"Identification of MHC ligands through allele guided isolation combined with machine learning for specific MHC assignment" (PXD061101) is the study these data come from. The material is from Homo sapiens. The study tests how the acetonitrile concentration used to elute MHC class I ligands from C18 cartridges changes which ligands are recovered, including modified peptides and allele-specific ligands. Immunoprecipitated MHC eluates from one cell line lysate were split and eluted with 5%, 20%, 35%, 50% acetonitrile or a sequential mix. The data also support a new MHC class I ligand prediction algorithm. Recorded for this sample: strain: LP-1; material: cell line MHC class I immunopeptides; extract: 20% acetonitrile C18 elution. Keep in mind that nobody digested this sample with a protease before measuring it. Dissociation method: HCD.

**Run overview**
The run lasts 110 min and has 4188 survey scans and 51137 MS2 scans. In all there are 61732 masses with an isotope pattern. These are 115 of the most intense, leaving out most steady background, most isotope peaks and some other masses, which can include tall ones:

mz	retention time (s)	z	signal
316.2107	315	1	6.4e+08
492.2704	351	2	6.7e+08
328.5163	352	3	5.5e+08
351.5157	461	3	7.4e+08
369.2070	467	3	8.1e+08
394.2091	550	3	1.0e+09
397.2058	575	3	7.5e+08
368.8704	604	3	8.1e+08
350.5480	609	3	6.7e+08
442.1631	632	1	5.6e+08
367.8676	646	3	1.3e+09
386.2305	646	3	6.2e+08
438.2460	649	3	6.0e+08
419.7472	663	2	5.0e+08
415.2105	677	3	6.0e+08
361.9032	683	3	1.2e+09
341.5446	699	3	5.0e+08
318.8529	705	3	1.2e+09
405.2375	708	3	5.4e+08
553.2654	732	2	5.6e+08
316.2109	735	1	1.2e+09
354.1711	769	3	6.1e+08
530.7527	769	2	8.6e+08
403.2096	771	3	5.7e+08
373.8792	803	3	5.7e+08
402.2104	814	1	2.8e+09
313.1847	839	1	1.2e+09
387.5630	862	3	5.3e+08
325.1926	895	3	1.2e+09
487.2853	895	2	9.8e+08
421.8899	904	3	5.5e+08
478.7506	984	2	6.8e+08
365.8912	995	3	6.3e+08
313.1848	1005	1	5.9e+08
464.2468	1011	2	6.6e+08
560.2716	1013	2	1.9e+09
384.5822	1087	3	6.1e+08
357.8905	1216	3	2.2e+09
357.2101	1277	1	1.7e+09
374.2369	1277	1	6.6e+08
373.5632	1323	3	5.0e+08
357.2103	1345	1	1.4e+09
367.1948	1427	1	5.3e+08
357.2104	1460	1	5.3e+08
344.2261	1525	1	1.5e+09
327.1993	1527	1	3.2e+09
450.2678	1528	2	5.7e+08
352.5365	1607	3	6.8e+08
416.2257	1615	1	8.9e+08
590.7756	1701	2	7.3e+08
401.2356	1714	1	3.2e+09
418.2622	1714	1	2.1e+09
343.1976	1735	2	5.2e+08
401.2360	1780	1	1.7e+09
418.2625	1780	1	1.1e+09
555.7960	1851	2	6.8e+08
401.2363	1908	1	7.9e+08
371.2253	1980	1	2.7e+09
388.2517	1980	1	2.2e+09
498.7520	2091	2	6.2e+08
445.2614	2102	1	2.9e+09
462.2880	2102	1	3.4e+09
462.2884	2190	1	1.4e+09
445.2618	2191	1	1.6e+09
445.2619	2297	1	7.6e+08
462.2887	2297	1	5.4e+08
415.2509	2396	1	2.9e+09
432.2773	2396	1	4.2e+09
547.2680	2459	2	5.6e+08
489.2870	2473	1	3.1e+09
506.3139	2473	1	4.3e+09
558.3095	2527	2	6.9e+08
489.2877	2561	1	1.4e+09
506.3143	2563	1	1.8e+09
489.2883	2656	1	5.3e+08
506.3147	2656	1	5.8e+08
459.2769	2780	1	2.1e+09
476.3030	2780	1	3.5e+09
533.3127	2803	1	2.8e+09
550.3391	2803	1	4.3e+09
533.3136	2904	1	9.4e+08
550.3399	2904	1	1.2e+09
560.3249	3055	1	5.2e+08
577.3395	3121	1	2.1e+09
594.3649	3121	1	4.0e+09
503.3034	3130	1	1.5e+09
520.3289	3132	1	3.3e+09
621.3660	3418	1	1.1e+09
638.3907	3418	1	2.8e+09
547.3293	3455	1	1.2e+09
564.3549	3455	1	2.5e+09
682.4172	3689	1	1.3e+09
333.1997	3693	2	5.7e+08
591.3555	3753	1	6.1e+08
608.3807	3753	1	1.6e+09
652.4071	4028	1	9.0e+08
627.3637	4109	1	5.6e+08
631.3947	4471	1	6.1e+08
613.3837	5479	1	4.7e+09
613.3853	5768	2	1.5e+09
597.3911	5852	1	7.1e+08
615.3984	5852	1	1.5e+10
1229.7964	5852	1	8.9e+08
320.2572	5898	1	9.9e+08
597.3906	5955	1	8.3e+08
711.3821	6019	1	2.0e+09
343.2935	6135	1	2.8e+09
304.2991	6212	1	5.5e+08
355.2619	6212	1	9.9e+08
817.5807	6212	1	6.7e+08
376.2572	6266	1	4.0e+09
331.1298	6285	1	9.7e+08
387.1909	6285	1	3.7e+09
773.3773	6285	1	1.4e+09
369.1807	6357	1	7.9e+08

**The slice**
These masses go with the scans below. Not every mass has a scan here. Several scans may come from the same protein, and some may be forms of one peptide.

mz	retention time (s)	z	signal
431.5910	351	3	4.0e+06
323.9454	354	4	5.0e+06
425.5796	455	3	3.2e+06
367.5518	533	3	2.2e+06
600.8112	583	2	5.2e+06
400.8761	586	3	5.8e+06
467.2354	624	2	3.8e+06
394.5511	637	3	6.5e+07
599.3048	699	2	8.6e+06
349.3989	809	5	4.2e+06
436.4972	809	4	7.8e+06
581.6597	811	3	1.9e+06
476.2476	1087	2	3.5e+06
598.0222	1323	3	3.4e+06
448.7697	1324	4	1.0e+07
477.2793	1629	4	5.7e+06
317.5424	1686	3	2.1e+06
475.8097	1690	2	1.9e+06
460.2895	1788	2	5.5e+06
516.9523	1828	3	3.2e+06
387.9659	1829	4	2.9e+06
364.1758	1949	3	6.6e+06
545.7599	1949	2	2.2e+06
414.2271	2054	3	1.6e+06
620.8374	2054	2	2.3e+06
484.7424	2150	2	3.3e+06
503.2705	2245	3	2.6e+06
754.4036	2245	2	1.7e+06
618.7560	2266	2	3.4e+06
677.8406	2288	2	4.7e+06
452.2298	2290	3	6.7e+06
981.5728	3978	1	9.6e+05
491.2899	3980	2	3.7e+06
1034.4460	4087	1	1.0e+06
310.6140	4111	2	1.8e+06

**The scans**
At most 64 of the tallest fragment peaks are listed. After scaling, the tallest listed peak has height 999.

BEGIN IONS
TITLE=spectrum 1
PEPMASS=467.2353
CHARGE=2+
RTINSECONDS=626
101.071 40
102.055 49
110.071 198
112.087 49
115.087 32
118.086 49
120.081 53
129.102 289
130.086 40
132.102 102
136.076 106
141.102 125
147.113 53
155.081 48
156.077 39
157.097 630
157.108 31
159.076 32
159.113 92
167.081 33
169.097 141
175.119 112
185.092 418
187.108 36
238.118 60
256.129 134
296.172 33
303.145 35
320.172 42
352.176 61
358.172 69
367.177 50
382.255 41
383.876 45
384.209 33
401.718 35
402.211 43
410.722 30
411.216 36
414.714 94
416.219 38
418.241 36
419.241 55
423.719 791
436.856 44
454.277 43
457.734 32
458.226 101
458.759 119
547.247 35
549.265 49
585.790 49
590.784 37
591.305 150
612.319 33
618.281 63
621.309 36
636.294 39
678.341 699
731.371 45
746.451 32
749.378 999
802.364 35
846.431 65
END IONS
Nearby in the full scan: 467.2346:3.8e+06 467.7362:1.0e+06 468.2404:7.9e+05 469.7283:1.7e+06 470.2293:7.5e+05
Peptide: SPASSRTDL
Confidence: 98%
Protein: Methionine synthase reductase (MTRR, Q9UBK8)
Assigned peaks: 112.087 -> imm. R-NH3, 132.102 -> y1, 141.102 -> int. PA-CO, 157.097 -> a2, 159.076 -> int. AS, 167.081 -> b2-H2O, 169.097 -> int. PA, 185.092 -> b2, 238.118 -> b3-H2O, 256.129 -> b3, 402.211 -> int. ASSR, 414.714 -> y8-H2O++, 423.719 -> y8++, 458.226 -> p-H2O++, 591.305 -> y5, 678.341 -> y6, 731.371 -> y7-H2O, 749.378 -> y7, 802.364 -> b8, 846.431 -> y8

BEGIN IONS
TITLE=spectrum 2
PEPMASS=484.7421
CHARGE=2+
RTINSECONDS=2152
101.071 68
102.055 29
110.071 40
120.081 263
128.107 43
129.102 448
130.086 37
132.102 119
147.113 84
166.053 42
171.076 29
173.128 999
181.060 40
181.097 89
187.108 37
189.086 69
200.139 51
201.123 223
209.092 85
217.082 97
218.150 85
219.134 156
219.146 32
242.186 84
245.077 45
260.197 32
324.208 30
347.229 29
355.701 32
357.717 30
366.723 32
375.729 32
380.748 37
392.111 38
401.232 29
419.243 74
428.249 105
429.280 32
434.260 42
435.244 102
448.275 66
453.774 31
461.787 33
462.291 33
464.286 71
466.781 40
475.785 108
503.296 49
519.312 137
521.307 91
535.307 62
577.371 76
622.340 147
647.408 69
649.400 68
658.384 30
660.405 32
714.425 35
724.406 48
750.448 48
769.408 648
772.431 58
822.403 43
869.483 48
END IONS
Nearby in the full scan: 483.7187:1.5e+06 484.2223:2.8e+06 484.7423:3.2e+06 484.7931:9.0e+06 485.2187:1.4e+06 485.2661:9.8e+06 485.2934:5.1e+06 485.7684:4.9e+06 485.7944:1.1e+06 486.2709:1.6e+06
Peptide: DEM(ox)IFVAK
Confidence: 99%
Protein: Methionine synthase (MTR, Q99707)
Assigned peaks: 102.055 -> imm. E, 120.081 -> imm. F, 129.102 -> y1-H2O, 130.086 -> y1-NH3, 147.113 -> y1, 200.139 -> y2-H2O, 201.123 -> y2-NH3, 217.082 -> a2, 218.150 -> y2, 245.077 -> b2, 392.111 -> b3, 464.286 -> y4, 577.371 -> y5, 660.405 -> y6-CH4SO, 724.406 -> y6

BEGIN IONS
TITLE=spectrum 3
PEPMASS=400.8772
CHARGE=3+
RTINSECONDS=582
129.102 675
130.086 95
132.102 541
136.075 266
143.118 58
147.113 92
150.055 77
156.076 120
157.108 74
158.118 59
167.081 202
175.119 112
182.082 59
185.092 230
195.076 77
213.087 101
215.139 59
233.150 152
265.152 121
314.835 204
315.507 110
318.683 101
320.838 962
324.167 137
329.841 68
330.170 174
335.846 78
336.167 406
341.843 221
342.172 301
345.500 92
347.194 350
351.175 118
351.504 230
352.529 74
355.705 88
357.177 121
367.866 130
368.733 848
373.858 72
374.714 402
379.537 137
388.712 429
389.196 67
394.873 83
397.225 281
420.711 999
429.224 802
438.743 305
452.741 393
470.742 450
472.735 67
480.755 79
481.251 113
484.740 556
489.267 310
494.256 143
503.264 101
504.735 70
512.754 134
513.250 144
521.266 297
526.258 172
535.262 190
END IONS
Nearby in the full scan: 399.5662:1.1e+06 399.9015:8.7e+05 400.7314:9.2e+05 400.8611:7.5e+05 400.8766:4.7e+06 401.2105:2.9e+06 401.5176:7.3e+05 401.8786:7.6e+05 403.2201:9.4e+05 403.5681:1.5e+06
Peptide: RPRPEGM(ox)QTL
Confidence: 99%
Protein: DNA polymerase eta (POLH, Q9Y253)
Assigned peaks: 132.102 -> y1, 215.139 -> y2-H2O, 233.150 -> y2, 318.683 -> b5++, 347.194 -> b6++, 394.873 -> p-H2O+++, 420.711 -> b7++, 484.740 -> b8++, 526.258 -> b9-H2O++, 535.262 -> b9++

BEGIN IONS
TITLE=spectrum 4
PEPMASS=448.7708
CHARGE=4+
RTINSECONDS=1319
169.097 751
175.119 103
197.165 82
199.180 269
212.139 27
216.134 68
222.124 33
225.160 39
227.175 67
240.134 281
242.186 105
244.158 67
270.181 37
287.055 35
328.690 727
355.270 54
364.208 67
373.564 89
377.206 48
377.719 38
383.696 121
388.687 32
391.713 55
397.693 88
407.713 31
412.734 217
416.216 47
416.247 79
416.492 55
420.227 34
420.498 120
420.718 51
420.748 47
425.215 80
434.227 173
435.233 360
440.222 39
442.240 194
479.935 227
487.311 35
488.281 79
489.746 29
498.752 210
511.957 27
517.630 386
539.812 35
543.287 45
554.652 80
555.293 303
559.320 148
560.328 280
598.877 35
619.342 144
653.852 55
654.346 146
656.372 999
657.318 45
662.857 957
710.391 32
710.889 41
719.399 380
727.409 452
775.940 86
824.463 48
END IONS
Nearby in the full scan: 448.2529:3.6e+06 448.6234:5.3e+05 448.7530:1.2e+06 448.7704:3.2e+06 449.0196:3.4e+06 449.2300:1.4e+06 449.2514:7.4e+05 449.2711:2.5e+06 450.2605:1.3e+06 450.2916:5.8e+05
Peptide: IKIISKIENHEGVRR
Confidence: 99%
Protein: Pyruvate kinase PKM (PKM, P14618)
Assigned peaks: 175.119 -> y1, 199.180 -> int. II-CO, 216.134 -> int. SK, 225.160 -> b2-NH3, 227.175 -> int. II, 242.186 -> b2, 244.158 -> y4++, 355.270 -> b3, 377.206 -> y6++, 420.498 -> y14++++, 420.748 -> y14++++ M+1, 434.227 -> y7++, 442.240 -> y11+++, 479.935 -> y12+++, 487.311 -> y4, 489.746 -> y8-H2O++, 498.752 -> y8++, 517.630 -> y13+++, 555.293 -> y9++, 560.328 -> y14+++, 619.342 -> y10++, 653.852 -> y11-H2O++, 654.346 -> y11-NH3++, 662.857 -> y11++, 710.391 -> y12-H2O++, 710.889 -> y12-NH3++, 719.399 -> y12++, 775.940 -> y13++

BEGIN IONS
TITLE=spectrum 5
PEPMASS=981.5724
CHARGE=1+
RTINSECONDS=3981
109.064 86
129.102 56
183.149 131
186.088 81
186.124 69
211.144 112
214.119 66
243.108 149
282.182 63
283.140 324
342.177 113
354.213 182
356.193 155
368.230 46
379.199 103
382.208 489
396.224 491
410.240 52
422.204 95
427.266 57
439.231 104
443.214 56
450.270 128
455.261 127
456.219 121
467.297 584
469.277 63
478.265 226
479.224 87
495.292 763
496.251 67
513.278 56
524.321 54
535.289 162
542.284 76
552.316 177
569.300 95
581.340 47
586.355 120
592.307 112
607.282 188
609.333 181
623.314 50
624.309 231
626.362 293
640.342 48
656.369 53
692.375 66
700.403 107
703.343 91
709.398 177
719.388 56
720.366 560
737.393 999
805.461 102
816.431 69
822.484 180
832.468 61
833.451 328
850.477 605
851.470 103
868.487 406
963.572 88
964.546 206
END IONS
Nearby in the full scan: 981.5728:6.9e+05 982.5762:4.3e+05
Peptide: LPANVGGQIL
Confidence: 99%
Protein: BRD4-interacting chromatin-remodeling complex-associated protein (BICRA, Q9NZM4)
Assigned peaks: 183.149 -> a2, 186.088 -> int. AN, 186.124 -> int. NV-CO, 211.144 -> b2, 214.119 -> int. NV, 243.108 -> int. GGQ, 282.182 -> b3, 283.140 -> int. PAN, 342.177 -> int. ANVG, 356.193 -> int. GGQI, 368.230 -> a4, 382.208 -> int. PANV, 396.224 -> b4, 439.231 -> int. PANVG, 467.297 -> a5, 478.265 -> b5-NH3, 495.292 -> b5, 496.251 -> int. PANVGG, 524.321 -> a6, 535.289 -> b6-NH3, 552.316 -> b6, 581.340 -> a7, 586.355 -> y6, 592.307 -> b7-NH3, 609.333 -> b7, 700.403 -> y7, 709.398 -> a8, 719.388 -> b8-H2O, 720.366 -> b8-NH3, 737.393 -> b8, 822.484 -> a9, 832.468 -> b9-H2O, 833.451 -> b9-NH3, 850.477 -> b9, 868.487 -> y9, 964.546 -> p-NH3

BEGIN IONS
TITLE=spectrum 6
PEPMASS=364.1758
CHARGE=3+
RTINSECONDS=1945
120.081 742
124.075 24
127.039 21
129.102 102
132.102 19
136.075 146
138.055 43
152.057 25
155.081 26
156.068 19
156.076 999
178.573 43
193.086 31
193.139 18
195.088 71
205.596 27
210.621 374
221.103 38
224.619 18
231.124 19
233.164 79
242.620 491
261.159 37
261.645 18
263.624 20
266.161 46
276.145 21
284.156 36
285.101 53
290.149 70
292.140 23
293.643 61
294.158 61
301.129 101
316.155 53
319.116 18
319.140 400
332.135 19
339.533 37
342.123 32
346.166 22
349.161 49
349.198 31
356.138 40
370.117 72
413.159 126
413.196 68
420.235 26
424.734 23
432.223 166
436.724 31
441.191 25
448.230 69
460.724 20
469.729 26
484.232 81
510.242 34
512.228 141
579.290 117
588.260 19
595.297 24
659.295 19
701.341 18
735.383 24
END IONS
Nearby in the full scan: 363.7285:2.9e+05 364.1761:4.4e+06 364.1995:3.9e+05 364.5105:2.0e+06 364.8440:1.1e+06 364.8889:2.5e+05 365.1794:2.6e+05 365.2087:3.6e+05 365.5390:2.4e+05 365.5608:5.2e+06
Peptide: AM(ox)HGVFLYH
Confidence: 99%
Protein: Methionine synthase (MTR, Q99707)
Assigned peaks: 120.081 -> imm. F, 136.075 -> imm. Y, 155.081 -> b2-CH4SO, 156.076 -> y1, 178.573 -> b3++, 195.088 -> int. HG, 233.164 -> int. FL-CO, 261.159 -> int. FL, 285.101 -> int. M(ox)H, 290.149 -> y4++, 292.140 -> b3-CH4SO, 294.158 -> int. HGV, 301.129 -> y2-H2O, 319.140 -> y2, 342.123 -> int. M(ox)HG, 349.161 -> b4-CH4SO, 356.138 -> b3, 413.159 -> b4, 432.223 -> y3, 436.724 -> y7++, 441.191 -> int. M(ox)HGV, 448.230 -> b5-CH4SO, 484.232 -> a5, 510.242 -> y8++, 512.228 -> b5, 579.290 -> y4, 595.297 -> b6-CH4SO, 659.295 -> b6, 735.383 -> y6

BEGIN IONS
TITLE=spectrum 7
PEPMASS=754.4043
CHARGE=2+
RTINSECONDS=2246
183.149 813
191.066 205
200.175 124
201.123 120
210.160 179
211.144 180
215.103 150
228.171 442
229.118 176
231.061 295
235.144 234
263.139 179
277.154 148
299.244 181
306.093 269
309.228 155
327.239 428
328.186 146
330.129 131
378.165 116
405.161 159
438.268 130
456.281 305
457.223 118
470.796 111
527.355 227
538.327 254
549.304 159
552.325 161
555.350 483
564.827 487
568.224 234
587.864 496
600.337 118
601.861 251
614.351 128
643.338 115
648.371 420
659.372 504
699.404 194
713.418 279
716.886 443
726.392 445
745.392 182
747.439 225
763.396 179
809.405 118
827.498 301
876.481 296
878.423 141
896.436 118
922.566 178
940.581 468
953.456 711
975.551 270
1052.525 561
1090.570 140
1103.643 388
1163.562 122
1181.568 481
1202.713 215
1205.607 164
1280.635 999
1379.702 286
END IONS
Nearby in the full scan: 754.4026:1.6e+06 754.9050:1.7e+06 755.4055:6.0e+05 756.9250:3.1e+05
Peptide: KVVEVGSKIYVDDG
Confidence: 99%
Protein: Pyruvate kinase PKM (PKM, P14618)
Assigned peaks: 191.066 -> y2, 200.175 -> a2, 201.123 -> int. VE-CO, 210.160 -> b2-H2O, 211.144 -> b2-NH3, 215.103 -> int. VD, 228.171 -> b2, 229.118 -> int. VE, 231.061 -> int. DD, 235.144 -> int. YV-CO, 263.139 -> int. YV, 277.154 -> int. IY, 299.244 -> a3, 306.093 -> y3, 309.228 -> b3-H2O, 327.239 -> b3, 328.186 -> int. VVE, 330.129 -> int. VDD, 378.165 -> int. YVD, 405.161 -> y4, 438.268 -> b4-H2O, 456.281 -> b4, 470.796 -> b9++, 527.355 -> a5, 538.327 -> b5-NH3, 552.325 -> b10++, 555.350 -> b5, 568.224 -> y5, 601.861 -> b11++, 659.372 -> b12++, 699.404 -> b7, 716.886 -> b13++, 745.392 -> p-H2O++, 809.405 -> y7, 827.498 -> b8, 878.423 -> y8-H2O, 896.436 -> y8, 922.566 -> b9-H2O, 940.581 -> b9, 953.456 -> y9, 1052.525 -> y10, 1103.643 -> b10, 1163.562 -> y11-H2O, 1181.568 -> y11, 1202.713 -> b11, 1280.635 -> y12, 1379.702 -> y13

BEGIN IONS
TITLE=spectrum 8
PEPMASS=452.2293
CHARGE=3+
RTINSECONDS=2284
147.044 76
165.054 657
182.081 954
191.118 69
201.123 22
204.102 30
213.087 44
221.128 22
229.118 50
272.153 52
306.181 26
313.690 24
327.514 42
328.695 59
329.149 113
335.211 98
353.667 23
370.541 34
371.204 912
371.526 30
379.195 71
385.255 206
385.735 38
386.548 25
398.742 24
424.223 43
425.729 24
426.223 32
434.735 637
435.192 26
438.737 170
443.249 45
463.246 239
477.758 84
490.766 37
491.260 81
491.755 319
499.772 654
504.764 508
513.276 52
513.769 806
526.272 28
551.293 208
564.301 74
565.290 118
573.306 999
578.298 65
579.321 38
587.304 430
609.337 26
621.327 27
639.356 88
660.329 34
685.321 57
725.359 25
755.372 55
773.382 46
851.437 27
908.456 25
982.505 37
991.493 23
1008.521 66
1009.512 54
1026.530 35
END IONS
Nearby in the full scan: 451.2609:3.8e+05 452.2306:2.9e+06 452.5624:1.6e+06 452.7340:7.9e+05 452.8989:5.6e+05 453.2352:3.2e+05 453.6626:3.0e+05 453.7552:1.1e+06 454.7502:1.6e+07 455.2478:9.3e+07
Peptide: RTRELPDGTFY
Confidence: 99%
Protein: Endoribonuclease Dicer (DICER1, Q9UPY3)
Assigned peaks: 182.081 -> y1, 213.087 -> int. PD, 272.153 -> b4++, 328.695 -> b5++, 329.149 -> y2, 425.729 -> b7-H2O++, 426.223 -> b7-NH3++, 434.735 -> b7++, 463.246 -> b8++, 504.764 -> b9-H2O++, 513.769 -> b9++, 526.272 -> b4-NH3, 578.298 -> b10-H2O++, 587.304 -> b10++, 639.356 -> b5-NH3, 851.437 -> b7-NH3, 908.456 -> b8-NH3, 1008.521 -> b9-H2O, 1009.512 -> b9-NH3, 1026.530 -> b9

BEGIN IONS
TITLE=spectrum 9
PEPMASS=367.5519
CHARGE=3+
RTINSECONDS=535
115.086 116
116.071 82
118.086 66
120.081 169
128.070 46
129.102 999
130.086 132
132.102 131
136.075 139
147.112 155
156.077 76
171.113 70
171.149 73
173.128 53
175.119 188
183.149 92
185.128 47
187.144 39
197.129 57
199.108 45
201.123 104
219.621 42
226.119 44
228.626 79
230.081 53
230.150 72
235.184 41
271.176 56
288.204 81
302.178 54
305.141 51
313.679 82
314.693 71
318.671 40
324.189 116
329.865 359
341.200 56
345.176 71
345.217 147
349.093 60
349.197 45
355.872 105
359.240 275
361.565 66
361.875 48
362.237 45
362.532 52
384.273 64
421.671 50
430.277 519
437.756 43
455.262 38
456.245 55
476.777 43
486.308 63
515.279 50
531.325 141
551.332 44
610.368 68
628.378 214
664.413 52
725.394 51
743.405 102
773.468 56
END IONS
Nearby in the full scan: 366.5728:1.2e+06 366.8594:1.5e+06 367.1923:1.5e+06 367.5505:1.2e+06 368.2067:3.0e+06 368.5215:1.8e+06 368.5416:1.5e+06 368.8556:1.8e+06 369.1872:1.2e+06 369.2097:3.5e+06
Peptide: KTKDPTAALR
Confidence: 99%
Protein: Pseudouridylate synthase 7 homolog (PUS7, Q96PZ0)
Assigned peaks: 171.113 -> b3-NH3++, 175.119 -> y1, 228.626 -> b4-NH3++, 230.150 -> b2, 271.176 -> y2-NH3, 288.204 -> y2, 314.693 -> y6++, 345.176 -> int. TKD, 359.240 -> y3, 361.875 -> p-NH3+++, 430.277 -> y4, 455.262 -> b4-H2O, 456.245 -> b4-NH3, 531.325 -> y5, 610.368 -> y6-H2O, 628.378 -> y6, 743.405 -> y7

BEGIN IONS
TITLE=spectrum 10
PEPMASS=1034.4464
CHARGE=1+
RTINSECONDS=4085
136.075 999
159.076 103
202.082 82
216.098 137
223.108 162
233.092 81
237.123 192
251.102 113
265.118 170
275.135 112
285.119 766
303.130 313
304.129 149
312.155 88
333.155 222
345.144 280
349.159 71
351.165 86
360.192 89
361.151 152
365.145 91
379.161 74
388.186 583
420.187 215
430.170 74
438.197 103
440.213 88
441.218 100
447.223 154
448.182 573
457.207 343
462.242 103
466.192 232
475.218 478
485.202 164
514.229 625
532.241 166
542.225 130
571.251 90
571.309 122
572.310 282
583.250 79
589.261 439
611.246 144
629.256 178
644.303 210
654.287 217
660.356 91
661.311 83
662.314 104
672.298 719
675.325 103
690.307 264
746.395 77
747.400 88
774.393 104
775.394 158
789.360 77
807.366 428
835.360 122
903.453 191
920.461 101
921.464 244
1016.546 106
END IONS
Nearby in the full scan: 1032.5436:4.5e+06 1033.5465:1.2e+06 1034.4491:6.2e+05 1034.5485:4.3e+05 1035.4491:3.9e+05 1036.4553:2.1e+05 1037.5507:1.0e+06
Peptide: (pyro)-QIYSGGTYY
Confidence: 99%
Protein: Contactin-associated protein-like 4 (CNTNAP4, Q9C0A0)
Assigned peaks: 136.075 -> imm. Y, 159.076 -> int. GT, 202.082 -> int. SGG, 216.098 -> int. GGT, 223.108 -> int. YS-CO, 233.092 -> int. YS-H2O, 237.123 -> int. TY-CO, 251.102 -> int. YS, 265.118 -> int. TY, 303.130 -> int. SGGT, 345.144 -> y2, 360.192 -> a3, 365.145 -> int. YSGG, 379.161 -> int. GGTY, 388.186 -> b3, 447.223 -> a4, 457.207 -> b4-H2O, 475.218 -> b4, 485.202 -> y4-H2O, 514.229 -> b5-H2O, 532.241 -> b5, 542.225 -> y5-H2O, 571.251 -> b6-H2O, 589.261 -> b6, 629.256 -> y6-H2O, 662.314 -> a7, 672.298 -> b7-H2O, 690.307 -> b7, 835.360 -> b8-H2O

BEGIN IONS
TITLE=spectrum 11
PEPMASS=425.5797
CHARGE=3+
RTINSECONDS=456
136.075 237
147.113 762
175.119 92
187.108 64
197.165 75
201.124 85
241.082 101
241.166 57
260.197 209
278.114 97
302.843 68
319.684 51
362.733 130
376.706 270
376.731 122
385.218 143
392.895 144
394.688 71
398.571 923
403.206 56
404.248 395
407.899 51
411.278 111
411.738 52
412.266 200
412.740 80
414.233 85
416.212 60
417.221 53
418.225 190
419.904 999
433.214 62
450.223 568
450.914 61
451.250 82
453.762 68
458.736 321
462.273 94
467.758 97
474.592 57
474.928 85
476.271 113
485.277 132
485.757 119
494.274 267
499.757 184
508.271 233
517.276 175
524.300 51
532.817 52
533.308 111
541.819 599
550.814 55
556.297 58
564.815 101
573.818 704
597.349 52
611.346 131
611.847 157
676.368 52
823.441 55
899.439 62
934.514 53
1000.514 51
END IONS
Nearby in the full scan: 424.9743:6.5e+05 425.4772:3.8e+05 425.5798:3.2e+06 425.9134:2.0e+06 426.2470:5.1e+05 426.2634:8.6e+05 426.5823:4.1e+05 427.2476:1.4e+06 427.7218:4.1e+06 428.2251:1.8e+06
Peptide: KLRQENM(ox)VLK
Confidence: 99%
Protein: Sterol regulatory element-binding protein 2 (SREBF2, Q12772)
Assigned peaks: 147.113 -> y1, 260.197 -> y2, 319.684 -> b5-NH3++, 376.706 -> b6-NH3++, 385.218 -> b6++, 404.248 -> p-CH4SO+++, 419.904 -> p-NH3+++, 450.223 -> b7-NH3++, 458.736 -> b7++, 485.277 -> y8-CH4SO++, 499.757 -> b8-NH3++, 508.271 -> b8++, 517.276 -> y8++, 541.819 -> y9-CH4SO++, 556.297 -> b9-NH3++, 564.815 -> b9++, 573.818 -> y9++, 899.439 -> b7-NH3

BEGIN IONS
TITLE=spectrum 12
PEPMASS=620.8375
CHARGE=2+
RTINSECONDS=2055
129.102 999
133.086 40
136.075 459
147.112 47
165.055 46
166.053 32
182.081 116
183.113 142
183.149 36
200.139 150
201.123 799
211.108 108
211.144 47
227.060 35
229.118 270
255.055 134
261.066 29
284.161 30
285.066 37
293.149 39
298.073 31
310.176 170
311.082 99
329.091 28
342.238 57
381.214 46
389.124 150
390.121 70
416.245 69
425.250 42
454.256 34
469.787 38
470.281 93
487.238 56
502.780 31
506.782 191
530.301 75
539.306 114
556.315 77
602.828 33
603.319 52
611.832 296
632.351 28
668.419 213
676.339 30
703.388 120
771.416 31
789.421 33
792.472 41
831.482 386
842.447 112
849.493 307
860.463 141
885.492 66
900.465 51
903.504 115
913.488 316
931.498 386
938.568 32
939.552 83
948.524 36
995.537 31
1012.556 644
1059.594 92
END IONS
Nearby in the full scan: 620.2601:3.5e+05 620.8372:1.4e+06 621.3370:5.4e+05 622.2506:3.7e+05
Peptide: EVYGARLAAKY
Confidence: 99%
Protein: Golgi-associated PDZ and coiled-coil motif-containing protein (GOPC, Q9HD26)
Assigned peaks: 136.075 -> imm. Y, 182.081 -> y1, 200.139 -> int. AK, 201.123 -> a2, 211.108 -> b2-H2O, 229.118 -> b2, 293.149 -> y2-NH3, 310.176 -> y2, 381.214 -> y3, 425.250 -> y8++, 506.782 -> y9++, 530.301 -> b10++, 556.315 -> y10++, 611.832 -> p-H2O++, 676.339 -> b6, 771.416 -> b7-H2O, 789.421 -> b7, 792.472 -> y7, 842.447 -> b8-H2O, 849.493 -> y8, 860.463 -> b8, 903.504 -> a9, 913.488 -> b9-H2O, 931.498 -> b9, 995.537 -> y9-NH3, 1012.556 -> y9, 1059.594 -> b10

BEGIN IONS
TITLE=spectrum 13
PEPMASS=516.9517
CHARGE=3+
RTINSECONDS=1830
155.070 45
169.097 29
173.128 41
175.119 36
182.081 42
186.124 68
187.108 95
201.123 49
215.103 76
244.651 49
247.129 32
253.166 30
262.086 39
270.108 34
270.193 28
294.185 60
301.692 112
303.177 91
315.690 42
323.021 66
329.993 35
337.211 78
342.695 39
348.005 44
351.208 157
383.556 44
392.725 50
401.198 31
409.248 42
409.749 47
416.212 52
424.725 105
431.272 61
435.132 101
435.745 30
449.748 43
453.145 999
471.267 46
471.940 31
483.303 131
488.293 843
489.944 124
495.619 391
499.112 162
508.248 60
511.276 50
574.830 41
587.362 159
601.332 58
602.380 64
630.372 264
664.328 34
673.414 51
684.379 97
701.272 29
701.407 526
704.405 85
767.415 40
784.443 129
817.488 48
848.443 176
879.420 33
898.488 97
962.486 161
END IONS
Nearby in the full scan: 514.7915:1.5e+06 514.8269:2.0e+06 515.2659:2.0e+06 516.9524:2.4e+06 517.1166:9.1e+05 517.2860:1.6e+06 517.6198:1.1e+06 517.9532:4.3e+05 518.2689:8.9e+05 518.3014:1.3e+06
Peptide: LRVNFAM(ox)NVGKARG
Confidence: 99%
Protein: Pyruvate kinase PKM (PKM, P14618)
Assigned peaks: 186.124 -> int. GK, 244.651 -> y5++, 253.166 -> b2-NH3, 262.086 -> int. M(ox)N, 270.193 -> b2, 294.185 -> y6++, 303.177 -> y3, 315.690 -> b5++, 342.695 -> b6-NH3++, 351.208 -> b6++, 416.212 -> b7-NH3++, 424.725 -> b7++, 431.272 -> y4, 471.267 -> y5-NH3, 483.303 -> b4, 488.293 -> y5, 495.619 -> p-CH4SO+++, 511.276 -> p-NH3+++, 587.362 -> y6, 602.380 -> a5, 630.372 -> b5, 673.414 -> a6, 684.379 -> b6-NH3, 701.407 -> b6, 784.443 -> y8-CH4SO, 848.443 -> b7, 898.488 -> b8-CH4SO, 962.486 -> b8

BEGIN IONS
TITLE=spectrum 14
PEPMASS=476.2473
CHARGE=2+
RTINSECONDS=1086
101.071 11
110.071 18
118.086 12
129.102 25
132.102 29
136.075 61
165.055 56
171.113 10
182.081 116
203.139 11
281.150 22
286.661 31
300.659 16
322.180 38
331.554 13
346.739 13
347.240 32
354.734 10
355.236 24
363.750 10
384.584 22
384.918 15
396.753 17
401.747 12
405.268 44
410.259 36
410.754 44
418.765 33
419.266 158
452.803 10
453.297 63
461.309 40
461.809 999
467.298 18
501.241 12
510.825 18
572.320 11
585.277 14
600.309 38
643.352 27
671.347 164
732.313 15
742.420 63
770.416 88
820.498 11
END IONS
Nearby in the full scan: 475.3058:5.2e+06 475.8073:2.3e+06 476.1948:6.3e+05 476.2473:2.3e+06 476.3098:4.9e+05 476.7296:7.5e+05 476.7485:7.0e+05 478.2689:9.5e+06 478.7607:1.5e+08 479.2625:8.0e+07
Peptide: TERNVAVY
Confidence: 98%
Protein: Glycerol-3-phosphate acyltransferase 1, mitochondrial (GPAM, Q9HCL2)
Assigned peaks: 136.075 -> imm. Y, 182.081 -> y1, 281.150 -> y2, 300.659 -> b5++, 501.241 -> b4, 600.309 -> b5, 643.352 -> a6, 671.347 -> b6, 742.420 -> a7, 770.416 -> b7

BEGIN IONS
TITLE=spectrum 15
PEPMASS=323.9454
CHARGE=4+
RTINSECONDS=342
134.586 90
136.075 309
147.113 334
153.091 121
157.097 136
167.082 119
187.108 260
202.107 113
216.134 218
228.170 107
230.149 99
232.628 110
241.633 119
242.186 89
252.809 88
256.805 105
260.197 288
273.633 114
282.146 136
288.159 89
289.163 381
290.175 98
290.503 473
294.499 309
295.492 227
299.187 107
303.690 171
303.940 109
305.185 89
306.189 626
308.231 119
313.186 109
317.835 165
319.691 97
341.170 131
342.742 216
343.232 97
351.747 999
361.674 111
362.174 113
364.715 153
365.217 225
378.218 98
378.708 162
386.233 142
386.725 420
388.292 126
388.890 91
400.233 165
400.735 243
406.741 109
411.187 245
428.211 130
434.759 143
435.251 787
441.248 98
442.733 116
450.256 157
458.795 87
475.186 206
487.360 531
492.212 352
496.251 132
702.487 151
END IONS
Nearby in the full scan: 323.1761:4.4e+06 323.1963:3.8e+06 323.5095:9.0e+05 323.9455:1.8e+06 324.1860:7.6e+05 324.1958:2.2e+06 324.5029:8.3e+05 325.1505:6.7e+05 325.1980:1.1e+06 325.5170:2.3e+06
Peptide: KTM(ox)DVSKVKLK
Confidence: 99%
Protein: RE1-silencing transcription factor (REST, Q13127)
Assigned peaks: 147.113 -> y1, 230.149 -> b2, 242.186 -> y2-H2O, 260.197 -> y2, 308.231 -> y5++, 313.186 -> b3-CH4SO, 319.691 -> p-NH3++++, 342.742 -> y6-H2O++, 343.232 -> y6-NH3++, 351.747 -> y6++, 388.292 -> y3, 388.890 -> y10+++, 428.211 -> b4-CH4SO, 458.795 -> y8++, 475.186 -> b4-NH3, 487.360 -> y4, 492.212 -> b4, 702.487 -> y6

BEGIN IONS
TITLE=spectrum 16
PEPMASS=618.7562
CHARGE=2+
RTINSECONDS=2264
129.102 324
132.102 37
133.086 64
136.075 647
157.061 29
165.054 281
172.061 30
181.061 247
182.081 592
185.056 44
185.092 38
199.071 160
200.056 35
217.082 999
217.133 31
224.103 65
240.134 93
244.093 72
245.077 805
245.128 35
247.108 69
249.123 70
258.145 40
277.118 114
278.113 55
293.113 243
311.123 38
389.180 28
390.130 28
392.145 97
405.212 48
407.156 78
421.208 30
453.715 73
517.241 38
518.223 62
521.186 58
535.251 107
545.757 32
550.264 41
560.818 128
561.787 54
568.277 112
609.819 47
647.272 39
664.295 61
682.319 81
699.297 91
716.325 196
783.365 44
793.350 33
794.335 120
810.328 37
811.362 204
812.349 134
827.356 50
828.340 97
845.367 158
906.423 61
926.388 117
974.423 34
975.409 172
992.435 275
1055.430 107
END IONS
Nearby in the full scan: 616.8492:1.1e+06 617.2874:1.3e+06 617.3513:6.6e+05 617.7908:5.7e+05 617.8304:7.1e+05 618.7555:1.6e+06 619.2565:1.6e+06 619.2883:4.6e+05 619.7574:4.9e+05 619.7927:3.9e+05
Peptide: DEFEKYNEY
Confidence: 99%
Protein: Transcription elongation factor SPT6 (SUPT6H, Q7KZ85)
Assigned peaks: 136.075 -> imm. Y, 182.081 -> y1, 217.082 -> a2, 240.134 -> int. EK-H2O, 244.093 -> int. NE, 245.077 -> b2, 249.123 -> int. EF-CO, 258.145 -> int. EK, 277.118 -> int. EF, 278.113 -> int. YN, 293.113 -> y2-H2O, 311.123 -> y2, 392.145 -> b3, 405.212 -> int. FEK, 407.156 -> y3-H2O, 421.208 -> int. EKY, 521.186 -> b4, 535.251 -> int. EKYN, 568.277 -> int. FEKY, 699.297 -> y5-NH3, 716.325 -> y5, 794.335 -> b6-H2O, 812.349 -> b6, 827.356 -> y6-H2O, 828.340 -> y6-NH3, 845.367 -> y6, 926.388 -> b7, 974.423 -> y7-H2O, 975.409 -> y7-NH3, 992.435 -> y7, 1055.430 -> b8

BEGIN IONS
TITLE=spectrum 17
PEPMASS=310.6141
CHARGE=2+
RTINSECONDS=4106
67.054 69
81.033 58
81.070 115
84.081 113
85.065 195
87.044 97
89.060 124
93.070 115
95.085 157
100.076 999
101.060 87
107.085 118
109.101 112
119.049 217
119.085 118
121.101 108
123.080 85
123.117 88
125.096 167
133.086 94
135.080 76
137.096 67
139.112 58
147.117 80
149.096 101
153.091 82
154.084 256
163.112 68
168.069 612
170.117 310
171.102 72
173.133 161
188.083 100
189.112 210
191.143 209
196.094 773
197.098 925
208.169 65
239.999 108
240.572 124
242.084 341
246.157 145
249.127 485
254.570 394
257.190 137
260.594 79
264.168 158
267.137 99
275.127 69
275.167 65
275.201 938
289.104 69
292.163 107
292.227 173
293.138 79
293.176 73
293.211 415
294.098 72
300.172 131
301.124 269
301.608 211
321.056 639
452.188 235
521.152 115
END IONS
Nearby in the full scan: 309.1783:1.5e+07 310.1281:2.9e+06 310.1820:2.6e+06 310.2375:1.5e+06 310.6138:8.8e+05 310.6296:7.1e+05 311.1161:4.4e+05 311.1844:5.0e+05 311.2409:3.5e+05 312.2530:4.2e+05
Peptide: unassigned

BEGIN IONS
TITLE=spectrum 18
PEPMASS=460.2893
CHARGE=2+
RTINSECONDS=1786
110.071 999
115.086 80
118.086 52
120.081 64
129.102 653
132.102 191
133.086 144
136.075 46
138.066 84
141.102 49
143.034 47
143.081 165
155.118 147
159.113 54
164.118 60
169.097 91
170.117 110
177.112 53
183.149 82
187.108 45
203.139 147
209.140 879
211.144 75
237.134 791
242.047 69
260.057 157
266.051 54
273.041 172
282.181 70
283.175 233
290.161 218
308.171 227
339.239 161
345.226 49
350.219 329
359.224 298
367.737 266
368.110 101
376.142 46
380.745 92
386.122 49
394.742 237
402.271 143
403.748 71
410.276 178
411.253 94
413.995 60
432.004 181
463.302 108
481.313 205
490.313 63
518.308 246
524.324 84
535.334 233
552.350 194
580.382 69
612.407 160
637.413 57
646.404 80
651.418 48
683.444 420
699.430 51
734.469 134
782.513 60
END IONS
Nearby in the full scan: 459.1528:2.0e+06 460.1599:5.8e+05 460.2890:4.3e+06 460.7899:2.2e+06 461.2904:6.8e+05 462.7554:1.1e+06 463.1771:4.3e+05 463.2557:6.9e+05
Peptide: HVAPLKAAL
Confidence: 99%
Protein: Contactin-associated protein-like 4 (CNTNAP4, Q9C0A0)
Assigned peaks: 110.071 -> imm. H, 115.086 -> int. AA-CO, 132.102 -> y1, 141.102 -> int. AP-CO, 143.081 -> int. AA, 169.097 -> int. AP, 183.149 -> int. PL-CO, 203.139 -> y2, 209.140 -> a2, 211.144 -> int. PL, 237.134 -> b2, 282.181 -> int. APL, 290.161 -> b3-H2O, 308.171 -> b3, 339.239 -> int. PLK, 350.219 -> b7-H2O++, 359.224 -> b7++, 394.742 -> b8++, 402.271 -> y4, 410.276 -> int. APLK, 481.313 -> int. PLKAA, 490.313 -> a5, 518.308 -> b5, 612.407 -> y6, 646.404 -> b6, 683.444 -> y7, 699.430 -> b7-H2O, 782.513 -> y8

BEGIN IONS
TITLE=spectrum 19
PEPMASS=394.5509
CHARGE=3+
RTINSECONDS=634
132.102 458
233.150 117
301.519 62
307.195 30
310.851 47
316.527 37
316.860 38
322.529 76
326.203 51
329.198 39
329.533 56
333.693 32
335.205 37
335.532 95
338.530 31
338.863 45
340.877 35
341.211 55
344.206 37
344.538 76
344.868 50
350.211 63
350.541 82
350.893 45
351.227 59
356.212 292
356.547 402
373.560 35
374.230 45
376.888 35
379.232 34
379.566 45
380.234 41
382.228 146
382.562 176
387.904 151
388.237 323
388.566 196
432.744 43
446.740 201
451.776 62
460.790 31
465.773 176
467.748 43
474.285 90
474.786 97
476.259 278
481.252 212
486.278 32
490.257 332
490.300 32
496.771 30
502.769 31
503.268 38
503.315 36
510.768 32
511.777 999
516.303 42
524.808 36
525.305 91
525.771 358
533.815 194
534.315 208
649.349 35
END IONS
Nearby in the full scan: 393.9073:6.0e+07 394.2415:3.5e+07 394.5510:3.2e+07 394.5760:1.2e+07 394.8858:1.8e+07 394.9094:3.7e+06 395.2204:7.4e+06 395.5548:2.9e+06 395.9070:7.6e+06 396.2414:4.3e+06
Peptide: no peptide assigned

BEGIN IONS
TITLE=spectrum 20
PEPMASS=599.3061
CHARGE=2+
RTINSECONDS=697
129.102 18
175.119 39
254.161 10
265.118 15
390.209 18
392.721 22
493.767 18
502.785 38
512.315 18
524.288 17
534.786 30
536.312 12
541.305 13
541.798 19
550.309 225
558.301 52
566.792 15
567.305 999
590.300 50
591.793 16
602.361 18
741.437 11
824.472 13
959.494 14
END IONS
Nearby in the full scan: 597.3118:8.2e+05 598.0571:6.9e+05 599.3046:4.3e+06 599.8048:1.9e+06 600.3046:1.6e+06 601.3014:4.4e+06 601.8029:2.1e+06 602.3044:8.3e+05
Peptide: EYM(ox)RVISQR
Confidence: 90%
Protein: Thioredoxin reductase-like selenoprotein T (SELENOT, P62341)
Assigned peaks: 175.119 -> y1, 265.118 -> a2, 390.209 -> y3, 502.785 -> y8-CH4SO++, 534.786 -> y8++, 567.305 -> p-CH4SO++, 590.300 -> p-H2O++, 602.361 -> y5, 741.437 -> y6-NH3, 959.494 -> b8-CH4SO

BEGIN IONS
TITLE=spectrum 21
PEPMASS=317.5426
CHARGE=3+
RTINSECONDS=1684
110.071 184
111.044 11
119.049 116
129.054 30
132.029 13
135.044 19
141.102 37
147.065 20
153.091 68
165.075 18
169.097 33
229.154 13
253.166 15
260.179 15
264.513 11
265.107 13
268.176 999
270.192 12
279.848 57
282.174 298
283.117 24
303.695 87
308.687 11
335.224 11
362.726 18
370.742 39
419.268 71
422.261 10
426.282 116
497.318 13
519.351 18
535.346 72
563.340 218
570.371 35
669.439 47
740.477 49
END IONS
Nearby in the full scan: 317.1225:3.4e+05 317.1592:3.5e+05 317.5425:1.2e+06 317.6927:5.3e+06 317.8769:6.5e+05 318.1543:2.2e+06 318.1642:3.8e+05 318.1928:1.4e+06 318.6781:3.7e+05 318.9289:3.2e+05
Peptide: LPAVGRKPL
Confidence: 90%
Protein: AT-rich interactive domain-containing protein 1A (ARID1A, O14497)
Assigned peaks: 229.154 -> y2, 279.848 -> y8+++, 335.224 -> y6++, 370.742 -> y7++, 419.268 -> y8++, 570.371 -> y5, 669.439 -> y6, 740.477 -> y7

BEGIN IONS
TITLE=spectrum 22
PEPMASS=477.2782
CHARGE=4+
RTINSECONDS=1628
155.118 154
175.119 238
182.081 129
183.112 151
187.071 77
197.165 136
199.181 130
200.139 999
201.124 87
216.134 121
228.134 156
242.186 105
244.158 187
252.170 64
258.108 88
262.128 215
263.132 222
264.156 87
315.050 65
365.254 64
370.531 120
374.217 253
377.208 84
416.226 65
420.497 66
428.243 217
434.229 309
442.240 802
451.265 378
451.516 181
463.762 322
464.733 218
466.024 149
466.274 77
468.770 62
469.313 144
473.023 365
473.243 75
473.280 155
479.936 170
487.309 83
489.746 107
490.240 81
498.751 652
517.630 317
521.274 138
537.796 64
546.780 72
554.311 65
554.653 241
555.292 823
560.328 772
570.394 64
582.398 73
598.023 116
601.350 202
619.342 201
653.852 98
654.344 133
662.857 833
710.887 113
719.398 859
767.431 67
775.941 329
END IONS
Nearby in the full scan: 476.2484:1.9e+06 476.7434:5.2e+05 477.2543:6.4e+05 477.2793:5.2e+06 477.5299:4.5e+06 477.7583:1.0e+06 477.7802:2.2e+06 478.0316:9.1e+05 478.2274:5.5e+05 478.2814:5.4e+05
Against scan 4, the neutral mass is about 114.03 Da heavier. Recurring here: scan 4's y11++, y11+++, y12++, y12+++, y13++, y13+++, y14+++ and y14++++.
Peptide: NIKIISKIENHEGVRR
Confidence: 99%
Protein: Pyruvate kinase PKM (PKM, P14618)
Assigned peaks: 175.119 -> y1, 183.112 -> int. IS-H2O, 187.071 -> int. EG, 200.139 -> a2, 201.124 -> int. IS, 216.134 -> int. SK, 228.134 -> b2, 242.186 -> int. IK, 244.158 -> y4++, 370.531 -> y9+++, 377.208 -> y6++, 420.497 -> y14++++, 434.229 -> y7++, 442.240 -> y11+++, 469.313 -> b4, 473.023 -> p-NH3++++, 479.936 -> y12+++, 487.309 -> y4, 489.746 -> y8-H2O++, 490.240 -> y8-NH3++, 498.751 -> y8++, 517.630 -> y13+++, 546.780 -> y9-NH3++, 555.292 -> y9++, 560.328 -> y14+++, 582.398 -> b5, 598.023 -> y15+++, 619.342 -> y10++, 653.852 -> y11-H2O++, 654.344 -> y11-NH3++, 662.857 -> y11++, 710.887 -> y12-NH3++, 719.398 -> y12++, 767.431 -> y13-NH3++, 775.941 -> y13++

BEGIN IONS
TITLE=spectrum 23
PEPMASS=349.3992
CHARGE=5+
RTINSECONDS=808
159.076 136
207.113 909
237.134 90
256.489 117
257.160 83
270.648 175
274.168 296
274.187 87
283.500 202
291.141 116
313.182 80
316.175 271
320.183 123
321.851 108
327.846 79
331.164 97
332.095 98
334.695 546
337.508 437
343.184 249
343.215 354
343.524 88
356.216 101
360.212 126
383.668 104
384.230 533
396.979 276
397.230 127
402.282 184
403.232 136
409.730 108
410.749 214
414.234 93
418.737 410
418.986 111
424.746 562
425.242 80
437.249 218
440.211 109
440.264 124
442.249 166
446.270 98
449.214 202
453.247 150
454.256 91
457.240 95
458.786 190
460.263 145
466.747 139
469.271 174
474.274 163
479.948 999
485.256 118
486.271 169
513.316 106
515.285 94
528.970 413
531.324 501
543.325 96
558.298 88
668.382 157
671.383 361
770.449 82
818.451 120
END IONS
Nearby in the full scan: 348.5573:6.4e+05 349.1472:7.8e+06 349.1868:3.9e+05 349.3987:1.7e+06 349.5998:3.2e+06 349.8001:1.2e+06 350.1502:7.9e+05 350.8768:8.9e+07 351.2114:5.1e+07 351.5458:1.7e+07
Peptide: ASFIRKASDVHEVRK
Confidence: 99%
Protein: Pyruvate kinase PKM (PKM, P14618)
Assigned peaks: 159.076 -> b2, 256.489 -> y6+++, 257.160 -> y4-H2O++, 334.695 -> y5++, 384.230 -> y6++, 402.282 -> y3, 442.249 -> y11+++, 479.948 -> y12+++, 485.256 -> y8++, 513.316 -> y4-H2O, 528.970 -> y13+++, 531.324 -> y4, 558.298 -> b5-NH3, 668.382 -> y5

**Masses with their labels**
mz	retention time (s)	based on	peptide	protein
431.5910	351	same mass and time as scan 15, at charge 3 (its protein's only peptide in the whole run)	KTM(ox)DVSKVKLK	REST (rests on one peptide)
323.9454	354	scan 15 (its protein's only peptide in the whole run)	KTM(ox)DVSKVKLK	REST (rests on one peptide)
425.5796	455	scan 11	KLRQENM(ox)VLK	SREBF2
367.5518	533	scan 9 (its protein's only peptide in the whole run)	KTKDPTAALR	PUS7 (rests on one peptide)
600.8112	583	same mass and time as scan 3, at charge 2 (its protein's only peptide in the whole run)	RPRPEGM(ox)QTL	POLH (rests on one peptide)
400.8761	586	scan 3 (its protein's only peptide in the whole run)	RPRPEGM(ox)QTL	POLH (rests on one peptide)
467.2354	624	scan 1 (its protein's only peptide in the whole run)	SPASSRTDL	MTRR (rests on one peptide)
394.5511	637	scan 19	not assigned	-
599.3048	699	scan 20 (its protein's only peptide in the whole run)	EYM(ox)RVISQR	SELENOT (rests on one peptide)
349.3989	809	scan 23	ASFIRKASDVHEVRK	PKM
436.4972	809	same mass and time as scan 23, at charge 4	ASFIRKASDVHEVRK	PKM
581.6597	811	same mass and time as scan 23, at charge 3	ASFIRKASDVHEVRK	PKM
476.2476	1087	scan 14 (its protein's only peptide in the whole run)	TERNVAVY	GPAM (rests on one peptide)
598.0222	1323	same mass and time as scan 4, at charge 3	IKIISKIENHEGVRR	PKM
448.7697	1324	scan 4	IKIISKIENHEGVRR	PKM
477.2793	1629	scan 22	NIKIISKIENHEGVRR	PKM
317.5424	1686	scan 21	LPAVGRKPL	ARID1A
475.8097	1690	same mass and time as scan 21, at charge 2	LPAVGRKPL	ARID1A
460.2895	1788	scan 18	HVAPLKAAL	CNTNAP4
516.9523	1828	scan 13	LRVNFAM(ox)NVGKARG	PKM
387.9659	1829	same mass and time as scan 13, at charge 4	LRVNFAM(ox)NVGKARG	PKM
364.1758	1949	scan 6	AM(ox)HGVFLYH	MTR
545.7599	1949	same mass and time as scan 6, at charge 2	AM(ox)HGVFLYH	MTR
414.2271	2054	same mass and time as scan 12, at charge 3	EVYGARLAAKY	GOPC
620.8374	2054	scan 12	EVYGARLAAKY	GOPC
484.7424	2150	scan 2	DEM(ox)IFVAK	MTR
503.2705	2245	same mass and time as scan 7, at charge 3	KVVEVGSKIYVDDG	PKM
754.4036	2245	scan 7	KVVEVGSKIYVDDG	PKM
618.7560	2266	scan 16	DEFEKYNEY	SUPT6H
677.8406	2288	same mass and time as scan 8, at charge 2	RTRELPDGTFY	DICER1
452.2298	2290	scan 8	RTRELPDGTFY	DICER1
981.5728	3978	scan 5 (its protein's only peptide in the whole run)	LPANVGGQIL	BICRA (rests on one peptide)
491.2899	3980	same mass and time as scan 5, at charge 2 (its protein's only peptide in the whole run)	LPANVGGQIL	BICRA (rests on one peptide)
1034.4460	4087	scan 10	(pyro)-QIYSGGTYY	CNTNAP4
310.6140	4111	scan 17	not assigned	-

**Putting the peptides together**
- Scans 2 and 6: 2 peptides of Methionine synthase (MTR, Q99707). These scans cover residues 593-601 and 838-845 of its 1265 residues.
- Scans 4, 7, 13, 22 and 23: 5 peptides of Pyruvate kinase PKM (PKM, P14618). These scans cover residues 166-179, 242-256, 264-279 and 488-501 of its 531 residues.
- Scans 10 and 18: 2 peptides of Contactin-associated protein-like 4 (CNTNAP4, Q9C0A0). These scans cover residues 484-492 and 1175-1183 of its 1308 residues.